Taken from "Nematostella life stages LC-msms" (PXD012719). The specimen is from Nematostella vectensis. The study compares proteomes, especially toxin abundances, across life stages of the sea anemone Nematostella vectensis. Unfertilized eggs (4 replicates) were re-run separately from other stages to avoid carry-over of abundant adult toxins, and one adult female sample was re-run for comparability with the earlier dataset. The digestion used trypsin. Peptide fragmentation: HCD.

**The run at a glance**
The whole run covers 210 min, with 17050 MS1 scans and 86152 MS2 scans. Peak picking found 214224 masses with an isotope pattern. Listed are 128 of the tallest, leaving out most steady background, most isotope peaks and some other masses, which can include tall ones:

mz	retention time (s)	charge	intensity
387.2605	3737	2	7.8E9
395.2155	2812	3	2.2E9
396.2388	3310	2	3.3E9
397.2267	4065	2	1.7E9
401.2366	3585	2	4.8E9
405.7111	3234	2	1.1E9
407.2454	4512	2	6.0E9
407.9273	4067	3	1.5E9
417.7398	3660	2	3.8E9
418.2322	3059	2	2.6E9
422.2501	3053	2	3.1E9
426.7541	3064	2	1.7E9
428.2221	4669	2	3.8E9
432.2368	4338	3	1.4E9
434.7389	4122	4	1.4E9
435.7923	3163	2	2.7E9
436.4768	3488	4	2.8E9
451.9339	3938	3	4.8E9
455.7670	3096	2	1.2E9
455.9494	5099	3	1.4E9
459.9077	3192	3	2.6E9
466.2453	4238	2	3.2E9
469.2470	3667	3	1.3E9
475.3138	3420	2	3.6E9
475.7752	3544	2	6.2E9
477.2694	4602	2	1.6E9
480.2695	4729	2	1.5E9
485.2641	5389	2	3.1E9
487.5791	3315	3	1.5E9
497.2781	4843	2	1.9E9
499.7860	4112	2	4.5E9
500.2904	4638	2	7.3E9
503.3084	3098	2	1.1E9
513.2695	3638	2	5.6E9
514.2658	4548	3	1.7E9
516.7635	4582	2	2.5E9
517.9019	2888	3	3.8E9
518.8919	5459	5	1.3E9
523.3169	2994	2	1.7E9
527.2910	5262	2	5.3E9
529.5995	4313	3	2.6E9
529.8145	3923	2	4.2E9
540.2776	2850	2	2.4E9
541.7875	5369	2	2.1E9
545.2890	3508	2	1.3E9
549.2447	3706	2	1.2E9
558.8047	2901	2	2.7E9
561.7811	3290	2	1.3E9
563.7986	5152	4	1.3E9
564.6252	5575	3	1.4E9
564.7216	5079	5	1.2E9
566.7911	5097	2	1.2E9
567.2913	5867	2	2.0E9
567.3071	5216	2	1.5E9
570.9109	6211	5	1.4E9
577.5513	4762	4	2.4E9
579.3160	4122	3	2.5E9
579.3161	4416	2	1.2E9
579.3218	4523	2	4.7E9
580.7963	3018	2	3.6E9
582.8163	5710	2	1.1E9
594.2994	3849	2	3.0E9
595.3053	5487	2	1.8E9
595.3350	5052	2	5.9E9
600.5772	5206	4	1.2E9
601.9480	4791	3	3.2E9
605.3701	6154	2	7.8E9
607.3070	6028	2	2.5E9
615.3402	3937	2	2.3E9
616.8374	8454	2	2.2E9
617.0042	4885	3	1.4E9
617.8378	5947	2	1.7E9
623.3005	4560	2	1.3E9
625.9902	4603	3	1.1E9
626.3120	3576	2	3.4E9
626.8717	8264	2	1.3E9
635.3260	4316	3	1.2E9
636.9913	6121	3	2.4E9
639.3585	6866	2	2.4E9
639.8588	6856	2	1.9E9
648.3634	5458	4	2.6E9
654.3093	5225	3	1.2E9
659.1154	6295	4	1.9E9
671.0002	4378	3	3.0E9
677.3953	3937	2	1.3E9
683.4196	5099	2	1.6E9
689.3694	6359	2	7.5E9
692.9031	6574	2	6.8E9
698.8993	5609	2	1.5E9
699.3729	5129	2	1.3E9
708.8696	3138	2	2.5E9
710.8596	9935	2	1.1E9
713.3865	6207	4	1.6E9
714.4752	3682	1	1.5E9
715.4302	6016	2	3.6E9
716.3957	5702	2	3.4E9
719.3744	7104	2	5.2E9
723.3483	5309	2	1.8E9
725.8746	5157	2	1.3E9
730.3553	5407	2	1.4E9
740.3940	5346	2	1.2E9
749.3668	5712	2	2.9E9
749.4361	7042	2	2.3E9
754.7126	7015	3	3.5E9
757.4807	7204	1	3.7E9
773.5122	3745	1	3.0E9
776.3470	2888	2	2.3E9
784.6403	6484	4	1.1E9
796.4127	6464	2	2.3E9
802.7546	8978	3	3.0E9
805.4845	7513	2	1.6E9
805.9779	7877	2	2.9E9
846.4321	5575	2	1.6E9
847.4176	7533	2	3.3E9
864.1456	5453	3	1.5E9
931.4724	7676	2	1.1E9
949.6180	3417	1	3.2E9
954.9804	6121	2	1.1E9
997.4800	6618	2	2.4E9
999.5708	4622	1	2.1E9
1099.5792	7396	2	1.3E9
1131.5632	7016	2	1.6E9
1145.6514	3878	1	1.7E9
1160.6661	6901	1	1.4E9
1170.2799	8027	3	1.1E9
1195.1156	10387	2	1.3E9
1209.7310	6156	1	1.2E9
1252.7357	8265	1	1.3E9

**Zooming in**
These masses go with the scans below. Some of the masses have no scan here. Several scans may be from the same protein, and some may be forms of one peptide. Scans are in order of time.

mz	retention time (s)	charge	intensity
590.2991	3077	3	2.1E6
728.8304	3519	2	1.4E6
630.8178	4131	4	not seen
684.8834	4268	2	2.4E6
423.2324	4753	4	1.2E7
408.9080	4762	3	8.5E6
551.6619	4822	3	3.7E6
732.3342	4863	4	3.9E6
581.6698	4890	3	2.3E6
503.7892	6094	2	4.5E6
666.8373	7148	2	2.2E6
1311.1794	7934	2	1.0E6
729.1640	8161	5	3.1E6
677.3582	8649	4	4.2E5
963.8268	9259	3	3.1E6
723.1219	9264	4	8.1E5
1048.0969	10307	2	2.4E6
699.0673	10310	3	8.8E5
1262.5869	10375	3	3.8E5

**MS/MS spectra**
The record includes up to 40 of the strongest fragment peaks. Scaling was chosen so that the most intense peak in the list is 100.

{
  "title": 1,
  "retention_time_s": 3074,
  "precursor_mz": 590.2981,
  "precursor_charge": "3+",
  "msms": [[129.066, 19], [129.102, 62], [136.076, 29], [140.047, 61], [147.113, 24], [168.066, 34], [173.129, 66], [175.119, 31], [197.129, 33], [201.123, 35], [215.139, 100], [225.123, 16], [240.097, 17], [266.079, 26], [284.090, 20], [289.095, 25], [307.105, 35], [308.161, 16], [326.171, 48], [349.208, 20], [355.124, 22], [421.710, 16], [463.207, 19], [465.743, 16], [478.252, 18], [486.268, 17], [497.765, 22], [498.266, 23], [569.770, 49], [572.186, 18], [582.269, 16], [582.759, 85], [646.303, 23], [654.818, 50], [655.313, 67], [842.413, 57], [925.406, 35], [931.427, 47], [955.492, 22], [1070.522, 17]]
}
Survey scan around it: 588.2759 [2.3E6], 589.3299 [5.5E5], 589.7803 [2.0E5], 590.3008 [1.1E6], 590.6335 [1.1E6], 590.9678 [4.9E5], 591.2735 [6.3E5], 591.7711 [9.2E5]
Fragment annotation: y1 (147.113), y3 (349.208), y4 (486.268), y8 (842.413), y8++ (421.710), y9 (955.492), y9++ (478.252), y10 (1070.522), y1-H2O (129.102), y12-H2O++ (654.818), y12-NH3++ (655.313), b2-H2O (225.123), b3-H2O (326.171), a2 (215.139)
Peptide: EITVQQDIGNNAHTTK (strong, 90%)
Source protein: Kinesin motor domain-containing protein (NEMVEDRAFT_v1g238203, A7RH21)

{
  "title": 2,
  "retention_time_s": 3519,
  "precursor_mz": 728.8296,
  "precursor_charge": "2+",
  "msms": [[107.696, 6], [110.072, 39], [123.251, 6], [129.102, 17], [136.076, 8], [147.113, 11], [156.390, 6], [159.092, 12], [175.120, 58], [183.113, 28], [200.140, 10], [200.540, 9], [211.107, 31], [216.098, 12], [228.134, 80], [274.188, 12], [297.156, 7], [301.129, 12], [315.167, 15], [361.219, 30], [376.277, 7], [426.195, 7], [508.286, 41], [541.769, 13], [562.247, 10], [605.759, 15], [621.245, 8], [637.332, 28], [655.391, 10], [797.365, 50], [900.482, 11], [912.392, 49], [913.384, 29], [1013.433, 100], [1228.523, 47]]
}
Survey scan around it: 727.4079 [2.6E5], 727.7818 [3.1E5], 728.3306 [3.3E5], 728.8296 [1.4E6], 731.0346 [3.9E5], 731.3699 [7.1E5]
Fragment annotation: y1 (175.120), y2 (274.188), y3 (361.219), y4 (508.286), y5 (637.332), y6 (797.365), y7 (912.392), y8 (1013.433), y10 (1228.523), b2 (228.134), b3 (315.167), y9-H2O++ (562.247), y10-H2O++ (605.759), b2-NH3 (211.107), b3-H2O (297.156), b4-NH3 (426.195), a2 (200.140), int SQ (216.098)
Peptide: LNSQTDC(+57.02)EFSVR isolated at M+1 (very strong, 99%)
Source protein: Kinesin motor domain-containing protein (NEMVEDRAFT_v1g238203, A7RH21)

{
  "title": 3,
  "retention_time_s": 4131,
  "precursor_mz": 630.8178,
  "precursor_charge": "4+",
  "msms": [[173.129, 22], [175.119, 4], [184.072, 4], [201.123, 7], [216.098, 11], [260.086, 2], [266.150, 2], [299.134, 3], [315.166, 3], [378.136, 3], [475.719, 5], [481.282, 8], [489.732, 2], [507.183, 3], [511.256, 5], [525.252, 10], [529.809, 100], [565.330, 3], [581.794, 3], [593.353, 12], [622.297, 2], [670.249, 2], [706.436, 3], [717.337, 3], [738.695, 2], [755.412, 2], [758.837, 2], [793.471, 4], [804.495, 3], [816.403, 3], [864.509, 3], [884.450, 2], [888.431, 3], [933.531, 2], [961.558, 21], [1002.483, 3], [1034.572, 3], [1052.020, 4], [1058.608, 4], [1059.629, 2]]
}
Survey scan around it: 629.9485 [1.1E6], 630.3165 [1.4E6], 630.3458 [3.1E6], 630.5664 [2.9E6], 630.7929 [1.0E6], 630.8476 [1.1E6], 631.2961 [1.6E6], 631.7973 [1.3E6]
Fragment annotation: y8 (933.531), y9 (1034.572), y15++ (888.431), y17++ (1002.483), y18++ (1052.020), b2 (201.123), a2 (173.129)
Peptide: SLSQVVESHTC(+57.02)QQTETLDKVTK isolated at M+2 (strong, 90%)
Source protein: Kinesin motor domain-containing protein (NEMVEDRAFT_v1g238203, A7RH21)

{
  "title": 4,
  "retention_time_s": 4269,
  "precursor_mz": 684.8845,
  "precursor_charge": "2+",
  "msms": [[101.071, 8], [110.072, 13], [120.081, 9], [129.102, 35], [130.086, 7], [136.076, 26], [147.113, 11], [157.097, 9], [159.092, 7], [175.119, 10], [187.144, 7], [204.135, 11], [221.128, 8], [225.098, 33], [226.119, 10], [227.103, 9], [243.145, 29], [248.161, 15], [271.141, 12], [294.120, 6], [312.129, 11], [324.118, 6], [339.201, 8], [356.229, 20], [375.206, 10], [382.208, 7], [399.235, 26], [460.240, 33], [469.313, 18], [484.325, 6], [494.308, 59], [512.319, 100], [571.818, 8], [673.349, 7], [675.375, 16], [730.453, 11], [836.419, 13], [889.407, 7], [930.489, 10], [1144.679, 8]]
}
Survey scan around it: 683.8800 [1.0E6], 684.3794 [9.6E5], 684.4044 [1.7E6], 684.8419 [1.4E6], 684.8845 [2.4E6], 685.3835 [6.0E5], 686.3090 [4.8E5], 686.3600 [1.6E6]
Fragment annotation: y1 (147.113), y10 (1144.679), b2 (225.098), b3 (312.129), y1-H2O (129.102), y1-NH3 (130.086), b3-H2O (294.120), imm H (110.072), imm F (120.081)
Peptide: SHSLFSVTIHIK (strong, 90%)
Source protein: Kinesin motor domain-containing protein (NEMVEDRAFT_v1g238203, A7RH21)

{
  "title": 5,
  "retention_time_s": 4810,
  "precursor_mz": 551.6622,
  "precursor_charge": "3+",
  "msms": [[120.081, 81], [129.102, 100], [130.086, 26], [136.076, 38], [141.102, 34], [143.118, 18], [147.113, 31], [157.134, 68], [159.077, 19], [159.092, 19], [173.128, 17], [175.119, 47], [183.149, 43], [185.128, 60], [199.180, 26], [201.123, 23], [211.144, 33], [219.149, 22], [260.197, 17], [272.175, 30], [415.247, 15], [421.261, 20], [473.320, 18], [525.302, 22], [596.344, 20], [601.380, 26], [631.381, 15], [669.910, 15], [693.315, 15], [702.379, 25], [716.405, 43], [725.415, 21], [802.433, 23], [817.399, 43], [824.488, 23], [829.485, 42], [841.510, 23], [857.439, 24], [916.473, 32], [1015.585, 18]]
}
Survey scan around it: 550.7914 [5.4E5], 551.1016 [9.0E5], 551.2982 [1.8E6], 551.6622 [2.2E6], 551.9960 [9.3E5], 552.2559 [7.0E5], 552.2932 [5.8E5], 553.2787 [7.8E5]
Fragment annotation: y1 (175.119), y4 (473.320), y5 (601.380), y6 (716.405), y7 (829.485), y7++ (415.247), y9 (1015.585), y12++ (669.910), b5 (525.302), b7 (725.415), b8 (824.488)
Peptide: KGEPLISVIDQGLKR (very strong, 99%)
Source protein: Small ribosomal subunit protein mS29 (NEMVEDRAFT_v1g243825, A7S9T5)

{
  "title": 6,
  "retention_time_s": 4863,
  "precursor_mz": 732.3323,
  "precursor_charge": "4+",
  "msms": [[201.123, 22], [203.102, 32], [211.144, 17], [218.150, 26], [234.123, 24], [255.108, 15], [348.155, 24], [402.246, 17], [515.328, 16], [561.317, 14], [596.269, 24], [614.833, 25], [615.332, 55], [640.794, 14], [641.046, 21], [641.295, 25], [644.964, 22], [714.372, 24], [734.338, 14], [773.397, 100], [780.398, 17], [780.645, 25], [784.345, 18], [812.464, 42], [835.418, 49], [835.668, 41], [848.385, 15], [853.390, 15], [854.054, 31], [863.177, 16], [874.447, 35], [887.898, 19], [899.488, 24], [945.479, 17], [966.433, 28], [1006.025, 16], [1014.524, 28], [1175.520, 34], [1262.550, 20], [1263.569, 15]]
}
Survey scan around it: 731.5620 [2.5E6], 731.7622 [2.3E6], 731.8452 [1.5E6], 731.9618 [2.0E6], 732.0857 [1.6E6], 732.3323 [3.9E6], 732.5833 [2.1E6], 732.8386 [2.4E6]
Fragment annotation: none made
Peptide: no peptide assigned

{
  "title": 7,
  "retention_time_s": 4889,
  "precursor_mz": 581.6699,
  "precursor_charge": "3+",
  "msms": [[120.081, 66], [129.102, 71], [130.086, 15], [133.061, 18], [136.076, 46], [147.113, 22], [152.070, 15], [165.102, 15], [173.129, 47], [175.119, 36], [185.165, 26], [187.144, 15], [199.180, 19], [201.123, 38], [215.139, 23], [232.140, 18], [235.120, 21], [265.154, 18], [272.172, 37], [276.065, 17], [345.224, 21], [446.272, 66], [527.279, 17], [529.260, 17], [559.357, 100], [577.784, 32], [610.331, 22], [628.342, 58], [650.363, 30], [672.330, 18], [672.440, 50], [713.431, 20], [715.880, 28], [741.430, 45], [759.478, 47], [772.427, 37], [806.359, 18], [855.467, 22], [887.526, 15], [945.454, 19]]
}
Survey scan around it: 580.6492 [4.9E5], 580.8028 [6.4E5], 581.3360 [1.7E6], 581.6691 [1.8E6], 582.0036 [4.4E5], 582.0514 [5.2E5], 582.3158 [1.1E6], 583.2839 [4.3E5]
Fragment annotation: y1 (175.119), y2 (232.140), y3 (345.224), y4 (446.272), y5 (559.357), y6 (672.440), y7 (759.478), y8 (887.526), b6 (628.342), b7 (741.430), b8 (855.467), b6-H2O (610.331), a7 (713.431), int SL-CO (173.129), int TI-CO (187.144), int SL (201.123), int TI (215.139)
Peptide: LREAGTINQSLLTLGR isolated at M+1 (very strong, 99%)
Source protein: Kinesin motor domain-containing protein (NEMVEDRAFT_v1g238203, A7RH21)

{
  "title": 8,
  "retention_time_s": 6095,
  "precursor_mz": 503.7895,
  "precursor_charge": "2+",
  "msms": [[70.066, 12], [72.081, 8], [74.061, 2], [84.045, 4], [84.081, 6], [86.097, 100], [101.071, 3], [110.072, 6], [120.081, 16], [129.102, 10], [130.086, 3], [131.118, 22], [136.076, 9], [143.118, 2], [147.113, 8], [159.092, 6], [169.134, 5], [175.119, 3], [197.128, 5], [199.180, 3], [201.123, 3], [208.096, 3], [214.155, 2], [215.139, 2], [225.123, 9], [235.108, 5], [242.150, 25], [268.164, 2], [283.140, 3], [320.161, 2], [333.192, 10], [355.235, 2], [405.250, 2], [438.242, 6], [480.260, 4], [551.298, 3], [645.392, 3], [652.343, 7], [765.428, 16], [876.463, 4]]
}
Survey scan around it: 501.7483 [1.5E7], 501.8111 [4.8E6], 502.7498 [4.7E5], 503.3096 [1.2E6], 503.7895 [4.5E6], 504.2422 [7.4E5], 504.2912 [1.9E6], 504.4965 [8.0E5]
Fragment annotation: y1 (147.113), y2 (333.192), y3 (480.260), y4 (551.298), y5 (652.343), y6 (765.428), b2 (242.150), b3 (355.235), y1-H2O (129.102), y1-NH3 (130.086), y7-NH3 (876.463), y7-H2O++ (438.242), b2-NH3 (225.123), a2 (214.155), int LT-H2O (197.128), int LT (215.139), int TAF (320.161), imm T (74.061), imm Q-NH3 (84.045), imm K-NH3 (84.081), imm L/I (86.097), imm Q (101.071), imm F (120.081), imm W (159.092)
Peptide: LQLTAFWK (very strong, 99%)
Source protein: Uncharacterized protein (NEMVEDRAFT_v1g209432, A7SAW3)

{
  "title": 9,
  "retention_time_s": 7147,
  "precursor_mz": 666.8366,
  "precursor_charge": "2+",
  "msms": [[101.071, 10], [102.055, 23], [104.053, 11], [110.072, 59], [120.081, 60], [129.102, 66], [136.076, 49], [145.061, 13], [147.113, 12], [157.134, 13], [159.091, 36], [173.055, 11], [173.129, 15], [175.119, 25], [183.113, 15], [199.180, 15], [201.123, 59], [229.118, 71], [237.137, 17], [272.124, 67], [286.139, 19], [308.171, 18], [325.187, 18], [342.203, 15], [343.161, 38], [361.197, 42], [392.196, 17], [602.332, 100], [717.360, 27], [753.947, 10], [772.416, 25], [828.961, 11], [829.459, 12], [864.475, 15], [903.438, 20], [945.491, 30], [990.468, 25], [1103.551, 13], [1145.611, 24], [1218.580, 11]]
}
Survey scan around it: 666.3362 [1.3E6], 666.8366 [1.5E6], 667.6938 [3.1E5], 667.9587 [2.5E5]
Fragment annotation: y1 (147.113), y3 (392.196), y5 (602.332), y6 (717.360), y7 (903.438), y8 (990.468), y9 (1103.551), y10 (1218.580), b2 (229.118), b3 (342.203), y1-H2O (129.102), a2 (201.123), int PLN (325.187), imm M (104.053), imm W (159.091)
Peptide: IDLSWDPLNMK isolated at M+1 (very strong, 99%)
Source protein: RRM domain-containing protein (NEMVEDRAFT_v1g89765, A7RQK4)

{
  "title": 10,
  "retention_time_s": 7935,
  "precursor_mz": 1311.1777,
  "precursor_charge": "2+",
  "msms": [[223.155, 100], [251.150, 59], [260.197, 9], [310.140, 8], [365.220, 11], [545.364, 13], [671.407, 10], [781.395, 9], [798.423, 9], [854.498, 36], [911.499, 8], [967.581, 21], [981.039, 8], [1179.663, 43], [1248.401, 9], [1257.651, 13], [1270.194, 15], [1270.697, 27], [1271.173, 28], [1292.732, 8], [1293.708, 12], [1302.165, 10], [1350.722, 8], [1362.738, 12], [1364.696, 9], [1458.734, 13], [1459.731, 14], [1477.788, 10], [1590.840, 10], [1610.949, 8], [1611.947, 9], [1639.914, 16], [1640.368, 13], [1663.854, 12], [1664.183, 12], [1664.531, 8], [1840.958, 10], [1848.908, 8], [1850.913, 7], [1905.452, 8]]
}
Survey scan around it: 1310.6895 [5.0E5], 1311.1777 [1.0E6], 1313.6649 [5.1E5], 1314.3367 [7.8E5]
Fragment annotation: y3 (365.220), y13 (1364.696), y14 (1477.788), y17 (1840.958), b8 (781.395), b12 (1257.651), parent-H2O++ (1302.165)
Peptide: VTSLGDAHSYLLSTAENELGVVFAK (weak, 60%)
Source protein: Exosome complex component CSL4 (NEMVEDRAFT_v1g238196, A7RH11), if the peptide is right

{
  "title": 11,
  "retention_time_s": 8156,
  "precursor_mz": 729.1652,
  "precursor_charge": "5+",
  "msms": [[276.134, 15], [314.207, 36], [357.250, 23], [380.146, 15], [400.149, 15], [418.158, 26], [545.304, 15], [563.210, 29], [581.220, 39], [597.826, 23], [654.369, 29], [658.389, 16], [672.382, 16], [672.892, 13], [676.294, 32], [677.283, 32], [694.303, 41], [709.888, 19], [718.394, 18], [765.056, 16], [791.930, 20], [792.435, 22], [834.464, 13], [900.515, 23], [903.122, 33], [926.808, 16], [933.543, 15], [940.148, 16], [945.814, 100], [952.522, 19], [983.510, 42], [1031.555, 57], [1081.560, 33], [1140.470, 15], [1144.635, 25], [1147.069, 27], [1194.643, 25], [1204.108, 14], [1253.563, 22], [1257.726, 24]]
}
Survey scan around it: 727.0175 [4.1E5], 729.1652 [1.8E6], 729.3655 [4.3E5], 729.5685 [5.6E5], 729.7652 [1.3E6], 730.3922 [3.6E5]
Fragment annotation: y3 (357.250), y8 (952.522), y9 (1081.560), y10 (1194.643), y10++ (597.826), y11++ (654.369), y12++ (718.394), y13++ (791.930), y19++ (1147.069), y19+++ (765.056), y23+++ (903.122), y24+++ (926.808), y25+++ (945.814), y26+++ (983.510), b4 (418.158), b5 (581.220), b6 (694.303), y12-NH3++ (709.888), b4-H2O (400.149), b5-H2O (563.210), b6-H2O (676.294), b6-NH3 (677.283), int FQ (276.134), int TDY (380.146), y13++ isotope (792.435)
Peptide: SNTDYIIGADSVLHESEDLFQLIESHENKPLK (strong, 90%)
Source protein: PDZ GRASP-type domain-containing protein (NEMVEDRAFT_v1g80798, A7RGG6)

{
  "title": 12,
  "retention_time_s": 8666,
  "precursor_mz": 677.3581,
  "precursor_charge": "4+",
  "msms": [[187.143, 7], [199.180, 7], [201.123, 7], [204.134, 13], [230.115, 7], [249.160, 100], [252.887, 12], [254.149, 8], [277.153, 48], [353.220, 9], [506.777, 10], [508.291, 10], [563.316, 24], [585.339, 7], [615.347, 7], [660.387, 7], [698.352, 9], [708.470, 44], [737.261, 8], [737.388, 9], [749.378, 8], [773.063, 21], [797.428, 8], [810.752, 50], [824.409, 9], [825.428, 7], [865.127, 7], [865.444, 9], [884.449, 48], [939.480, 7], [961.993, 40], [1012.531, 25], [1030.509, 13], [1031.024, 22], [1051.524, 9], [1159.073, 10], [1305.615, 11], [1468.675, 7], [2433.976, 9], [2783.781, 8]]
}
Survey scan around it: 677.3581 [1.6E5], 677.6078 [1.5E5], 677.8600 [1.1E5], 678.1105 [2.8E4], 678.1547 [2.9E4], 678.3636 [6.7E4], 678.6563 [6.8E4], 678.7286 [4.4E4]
Fragment annotation: y2 (204.134), y6 (698.352), y7 (797.428), y8 (884.449), y9 (1012.531), y9++ (506.777), y10++ (563.316), y17++ (961.993), y18++ (1030.509), y20+++ (749.378), y21++ (1159.073), y21+++ (773.063), y22+++ (810.752), y23+++ (865.127), b2 (277.153), a2 (249.160)
Peptide: IYIASVHPDLLEDDIKSVFEAFGK (very strong, 99%)
Source protein: RRM domain-containing protein (NEMVEDRAFT_v1g89765, A7RQK4)

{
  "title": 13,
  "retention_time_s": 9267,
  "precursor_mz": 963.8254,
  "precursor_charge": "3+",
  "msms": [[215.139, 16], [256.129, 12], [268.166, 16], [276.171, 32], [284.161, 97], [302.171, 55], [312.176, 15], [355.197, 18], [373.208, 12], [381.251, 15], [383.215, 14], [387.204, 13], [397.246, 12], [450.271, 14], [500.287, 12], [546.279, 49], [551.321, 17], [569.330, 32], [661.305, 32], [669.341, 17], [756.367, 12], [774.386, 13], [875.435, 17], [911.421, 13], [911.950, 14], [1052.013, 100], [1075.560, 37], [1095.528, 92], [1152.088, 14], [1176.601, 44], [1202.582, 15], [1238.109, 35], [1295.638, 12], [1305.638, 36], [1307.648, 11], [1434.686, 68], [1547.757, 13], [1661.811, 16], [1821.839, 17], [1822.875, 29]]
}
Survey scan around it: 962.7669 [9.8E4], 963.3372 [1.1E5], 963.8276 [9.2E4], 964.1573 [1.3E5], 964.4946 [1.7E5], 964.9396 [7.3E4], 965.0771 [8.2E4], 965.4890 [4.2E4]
Fragment annotation: y2 (312.176), y3 (383.215), y4 (546.279), y5 (661.305), y6 (774.386), y7 (875.435), y9 (1075.560), y10 (1176.601), y11 (1305.638), y12 (1434.686), y13 (1547.757), y14 (1661.811), y15 (1821.839), y15++ (911.421), y18++ (1052.013), y19++ (1095.528), y21++ (1202.582), y22++ (1238.109), b3 (302.171), y6-H2O (756.367), b3-H2O (284.161), b4-H2O (397.246), b6-H2O (569.330), int TI (215.139), int SPA (256.129), int ATIS (373.208), int PALC(+57.02)NI (669.341)
Peptide: TSIIATISPALC(+57.02)NIEETLSTLDYAHR (very strong, 98%)
Source protein: Kinesin motor domain-containing protein (NEMVEDRAFT_v1g238203, A7RH21)

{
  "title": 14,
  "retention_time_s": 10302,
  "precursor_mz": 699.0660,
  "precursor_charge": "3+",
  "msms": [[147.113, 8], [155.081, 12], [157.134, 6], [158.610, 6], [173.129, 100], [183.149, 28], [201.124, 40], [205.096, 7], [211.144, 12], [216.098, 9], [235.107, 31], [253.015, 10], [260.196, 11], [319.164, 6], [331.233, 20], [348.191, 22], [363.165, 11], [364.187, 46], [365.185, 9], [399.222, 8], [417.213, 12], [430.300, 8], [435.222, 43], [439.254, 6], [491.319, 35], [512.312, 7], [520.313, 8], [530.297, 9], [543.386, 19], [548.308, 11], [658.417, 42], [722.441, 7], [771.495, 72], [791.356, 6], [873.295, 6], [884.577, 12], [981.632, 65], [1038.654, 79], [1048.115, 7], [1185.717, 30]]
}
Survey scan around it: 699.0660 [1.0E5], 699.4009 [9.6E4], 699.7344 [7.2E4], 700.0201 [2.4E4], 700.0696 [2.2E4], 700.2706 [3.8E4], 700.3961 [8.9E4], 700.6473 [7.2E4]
Fragment annotation: y1 (147.113), y2 (260.196), y3 (331.233), y4 (430.300), y5 (543.386), y6 (658.417), y7 (771.495), y8 (884.577), y9 (981.632), y9++ (491.319), y10 (1038.654), y11 (1185.717), b2 (201.124), b3 (364.187), b4 (435.222), b5 (548.308), b4-H2O (417.213), b5-H2O (530.297), a2 (173.129), a5 (520.313), int GP (155.081), int PI-CO (183.149), int FG (205.096), int PI (211.144), int SQ (216.098), int YA (235.107), int LYA (348.191), int FSQ (363.165), int DIVA (399.222), int PILD (439.254)
Peptide: SLYAIFSQFGPILDIVALK (very strong, 99%)
Source protein: RRM domain-containing protein (NEMVEDRAFT_v1g85286, A7RKX3)

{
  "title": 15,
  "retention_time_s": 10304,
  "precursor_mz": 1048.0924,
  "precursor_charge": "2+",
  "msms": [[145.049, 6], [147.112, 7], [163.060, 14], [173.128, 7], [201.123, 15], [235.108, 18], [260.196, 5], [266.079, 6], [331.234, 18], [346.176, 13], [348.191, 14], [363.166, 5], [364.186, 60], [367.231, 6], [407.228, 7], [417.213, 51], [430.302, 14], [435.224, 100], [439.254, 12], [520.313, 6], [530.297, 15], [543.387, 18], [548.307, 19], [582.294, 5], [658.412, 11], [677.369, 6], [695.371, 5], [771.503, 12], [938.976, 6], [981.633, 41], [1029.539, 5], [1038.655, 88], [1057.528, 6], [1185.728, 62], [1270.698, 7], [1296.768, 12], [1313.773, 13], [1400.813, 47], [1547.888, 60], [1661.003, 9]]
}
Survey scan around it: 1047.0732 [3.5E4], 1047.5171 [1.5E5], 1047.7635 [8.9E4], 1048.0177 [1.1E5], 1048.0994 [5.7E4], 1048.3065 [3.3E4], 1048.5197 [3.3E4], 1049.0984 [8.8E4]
The same neutral mass as scan 14, at another charge and at about the same time. Shared peaks include that scan's y3, y4, y5, y6, y7, y9, y10 and y11.
Fragment annotation: y1 (147.112), y2 (260.196), y3 (331.234), y4 (430.302), y5 (543.387), y6 (658.412), y7 (771.503), y9 (981.633), y10 (1038.655), y11 (1185.728), y12 (1313.773), y13 (1400.813), y14 (1547.888), b2 (201.123), b3 (364.186), b4 (435.224), b5 (548.307), b6 (695.371), b9 (1057.528), b3-H2O (346.176), b4-H2O (417.213), b5-H2O (530.297), b6-H2O (677.369), a2 (173.128), a4 (407.228), a5 (520.313), a9 (1029.539), int YA (235.108), int LYA (348.191), int FSQ (363.166), int PILD (439.254)
Peptide: SLYAIFSQFGPILDIVALK (very strong, 99%)
Source protein: RRM domain-containing protein (NEMVEDRAFT_v1g85286, A7RKX3)

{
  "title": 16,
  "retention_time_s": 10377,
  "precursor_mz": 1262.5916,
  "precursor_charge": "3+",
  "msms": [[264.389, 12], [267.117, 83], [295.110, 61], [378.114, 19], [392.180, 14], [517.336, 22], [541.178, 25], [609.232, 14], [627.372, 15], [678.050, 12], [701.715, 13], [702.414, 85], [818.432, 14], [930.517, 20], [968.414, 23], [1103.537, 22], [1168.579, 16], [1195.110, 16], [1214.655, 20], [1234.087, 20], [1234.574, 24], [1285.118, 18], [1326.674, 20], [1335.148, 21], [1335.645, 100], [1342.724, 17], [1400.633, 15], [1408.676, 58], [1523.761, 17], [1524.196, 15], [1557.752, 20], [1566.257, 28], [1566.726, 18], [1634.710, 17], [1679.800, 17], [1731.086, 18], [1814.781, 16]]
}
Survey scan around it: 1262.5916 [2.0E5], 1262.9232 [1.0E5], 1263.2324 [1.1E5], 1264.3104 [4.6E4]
Fragment annotation: y5 (517.336), y7 (702.414), y9 (930.517), y11 (1214.655), y12 (1342.724), y20++ (1168.579), y21++ (1234.087), y23++ (1335.148), y24++ (1408.676), y29++ (1679.800), b2 (295.110), b4 (541.178), b8 (968.414), y6-H2O (627.372), a2 (267.117), int MMD (378.114), y23++ isotope (1335.645)
Peptide: YMMDLSNLFTTMMTQYNEQVQHFIDGQGSILK isolated at M+2 (strong, 90%)
Source protein: Kinesin motor domain-containing protein (NEMVEDRAFT_v1g238203, A7RH21)

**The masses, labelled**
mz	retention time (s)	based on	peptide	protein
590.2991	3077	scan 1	EITVQQDIGNNAHTTK	Kinesin motor domain-containing protein (A7RH21)
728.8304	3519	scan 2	LNSQTDC(+57.02)EFSVR isolated at M+1	Kinesin motor domain-containing protein (A7RH21)
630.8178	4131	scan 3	SLSQVVESHTC(+57.02)QQTETLDKVTK isolated at M+2	Kinesin motor domain-containing protein (A7RH21)
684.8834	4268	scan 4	SHSLFSVTIHIK	Kinesin motor domain-containing protein (A7RH21)
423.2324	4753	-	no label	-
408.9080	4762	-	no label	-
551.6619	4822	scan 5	KGEPLISVIDQGLKR	Small ribosomal subunit protein mS29 (A7S9T5)
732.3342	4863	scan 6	no label	-
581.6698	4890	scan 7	LREAGTINQSLLTLGR isolated at M+1	Kinesin motor domain-containing protein (A7RH21)
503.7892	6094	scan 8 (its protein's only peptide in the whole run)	LQLTAFWK	Uncharacterized protein (A7SAW3) (rests on one peptide)
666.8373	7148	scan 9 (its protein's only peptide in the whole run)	IDLSWDPLNMK isolated at M+1	RRM domain-containing protein (A7RQK4) (rests on one peptide)
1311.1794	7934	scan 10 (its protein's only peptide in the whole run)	VTSLGDAHSYLLSTAENELGVVFAK (uncertain)	Exosome complex component CSL4 (A7RH11), if the peptide is right (rests on one peptide)
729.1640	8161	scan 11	SNTDYIIGADSVLHESEDLFQLIESHENKPLK	PDZ GRASP-type domain-containing protein (A7RGG6)
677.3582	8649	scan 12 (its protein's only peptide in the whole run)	IYIASVHPDLLEDDIKSVFEAFGK	RRM domain-containing protein (A7RQK4) (rests on one peptide)
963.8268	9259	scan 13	TSIIATISPALC(+57.02)NIEETLSTLDYAHR	Kinesin motor domain-containing protein (A7RH21)
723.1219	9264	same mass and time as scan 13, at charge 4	TSIIATISPALC(+57.02)NIEETLSTLDYAHR	Kinesin motor domain-containing protein (A7RH21)
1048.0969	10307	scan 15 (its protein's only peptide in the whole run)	SLYAIFSQFGPILDIVALK	RRM domain-containing protein (A7RKX3) (rests on one peptide)
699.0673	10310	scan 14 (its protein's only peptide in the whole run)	SLYAIFSQFGPILDIVALK	RRM domain-containing protein (A7RKX3) (rests on one peptide)
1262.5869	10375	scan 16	YMMDLSNLFTTMMTQYNEQVQHFIDGQGSILK isolated at M+2	Kinesin motor domain-containing protein (A7RH21)

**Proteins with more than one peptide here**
- Scans 1, 2, 3, 4, 7, 13 and 16: 7 peptides of Kinesin motor domain-containing protein (NEMVEDRAFT_v1g238203, A7RH21). These scans cover residues 42-57, 139-150, 227-238, 274-289, 322-347 and 667-720 of its 1108 residues.
- Scans 9 and 12: 2 peptides of RRM domain-containing protein (NEMVEDRAFT_v1g89765, A7RQK4). These scans cover residues 93-103 and 163-186 of its 504 residues.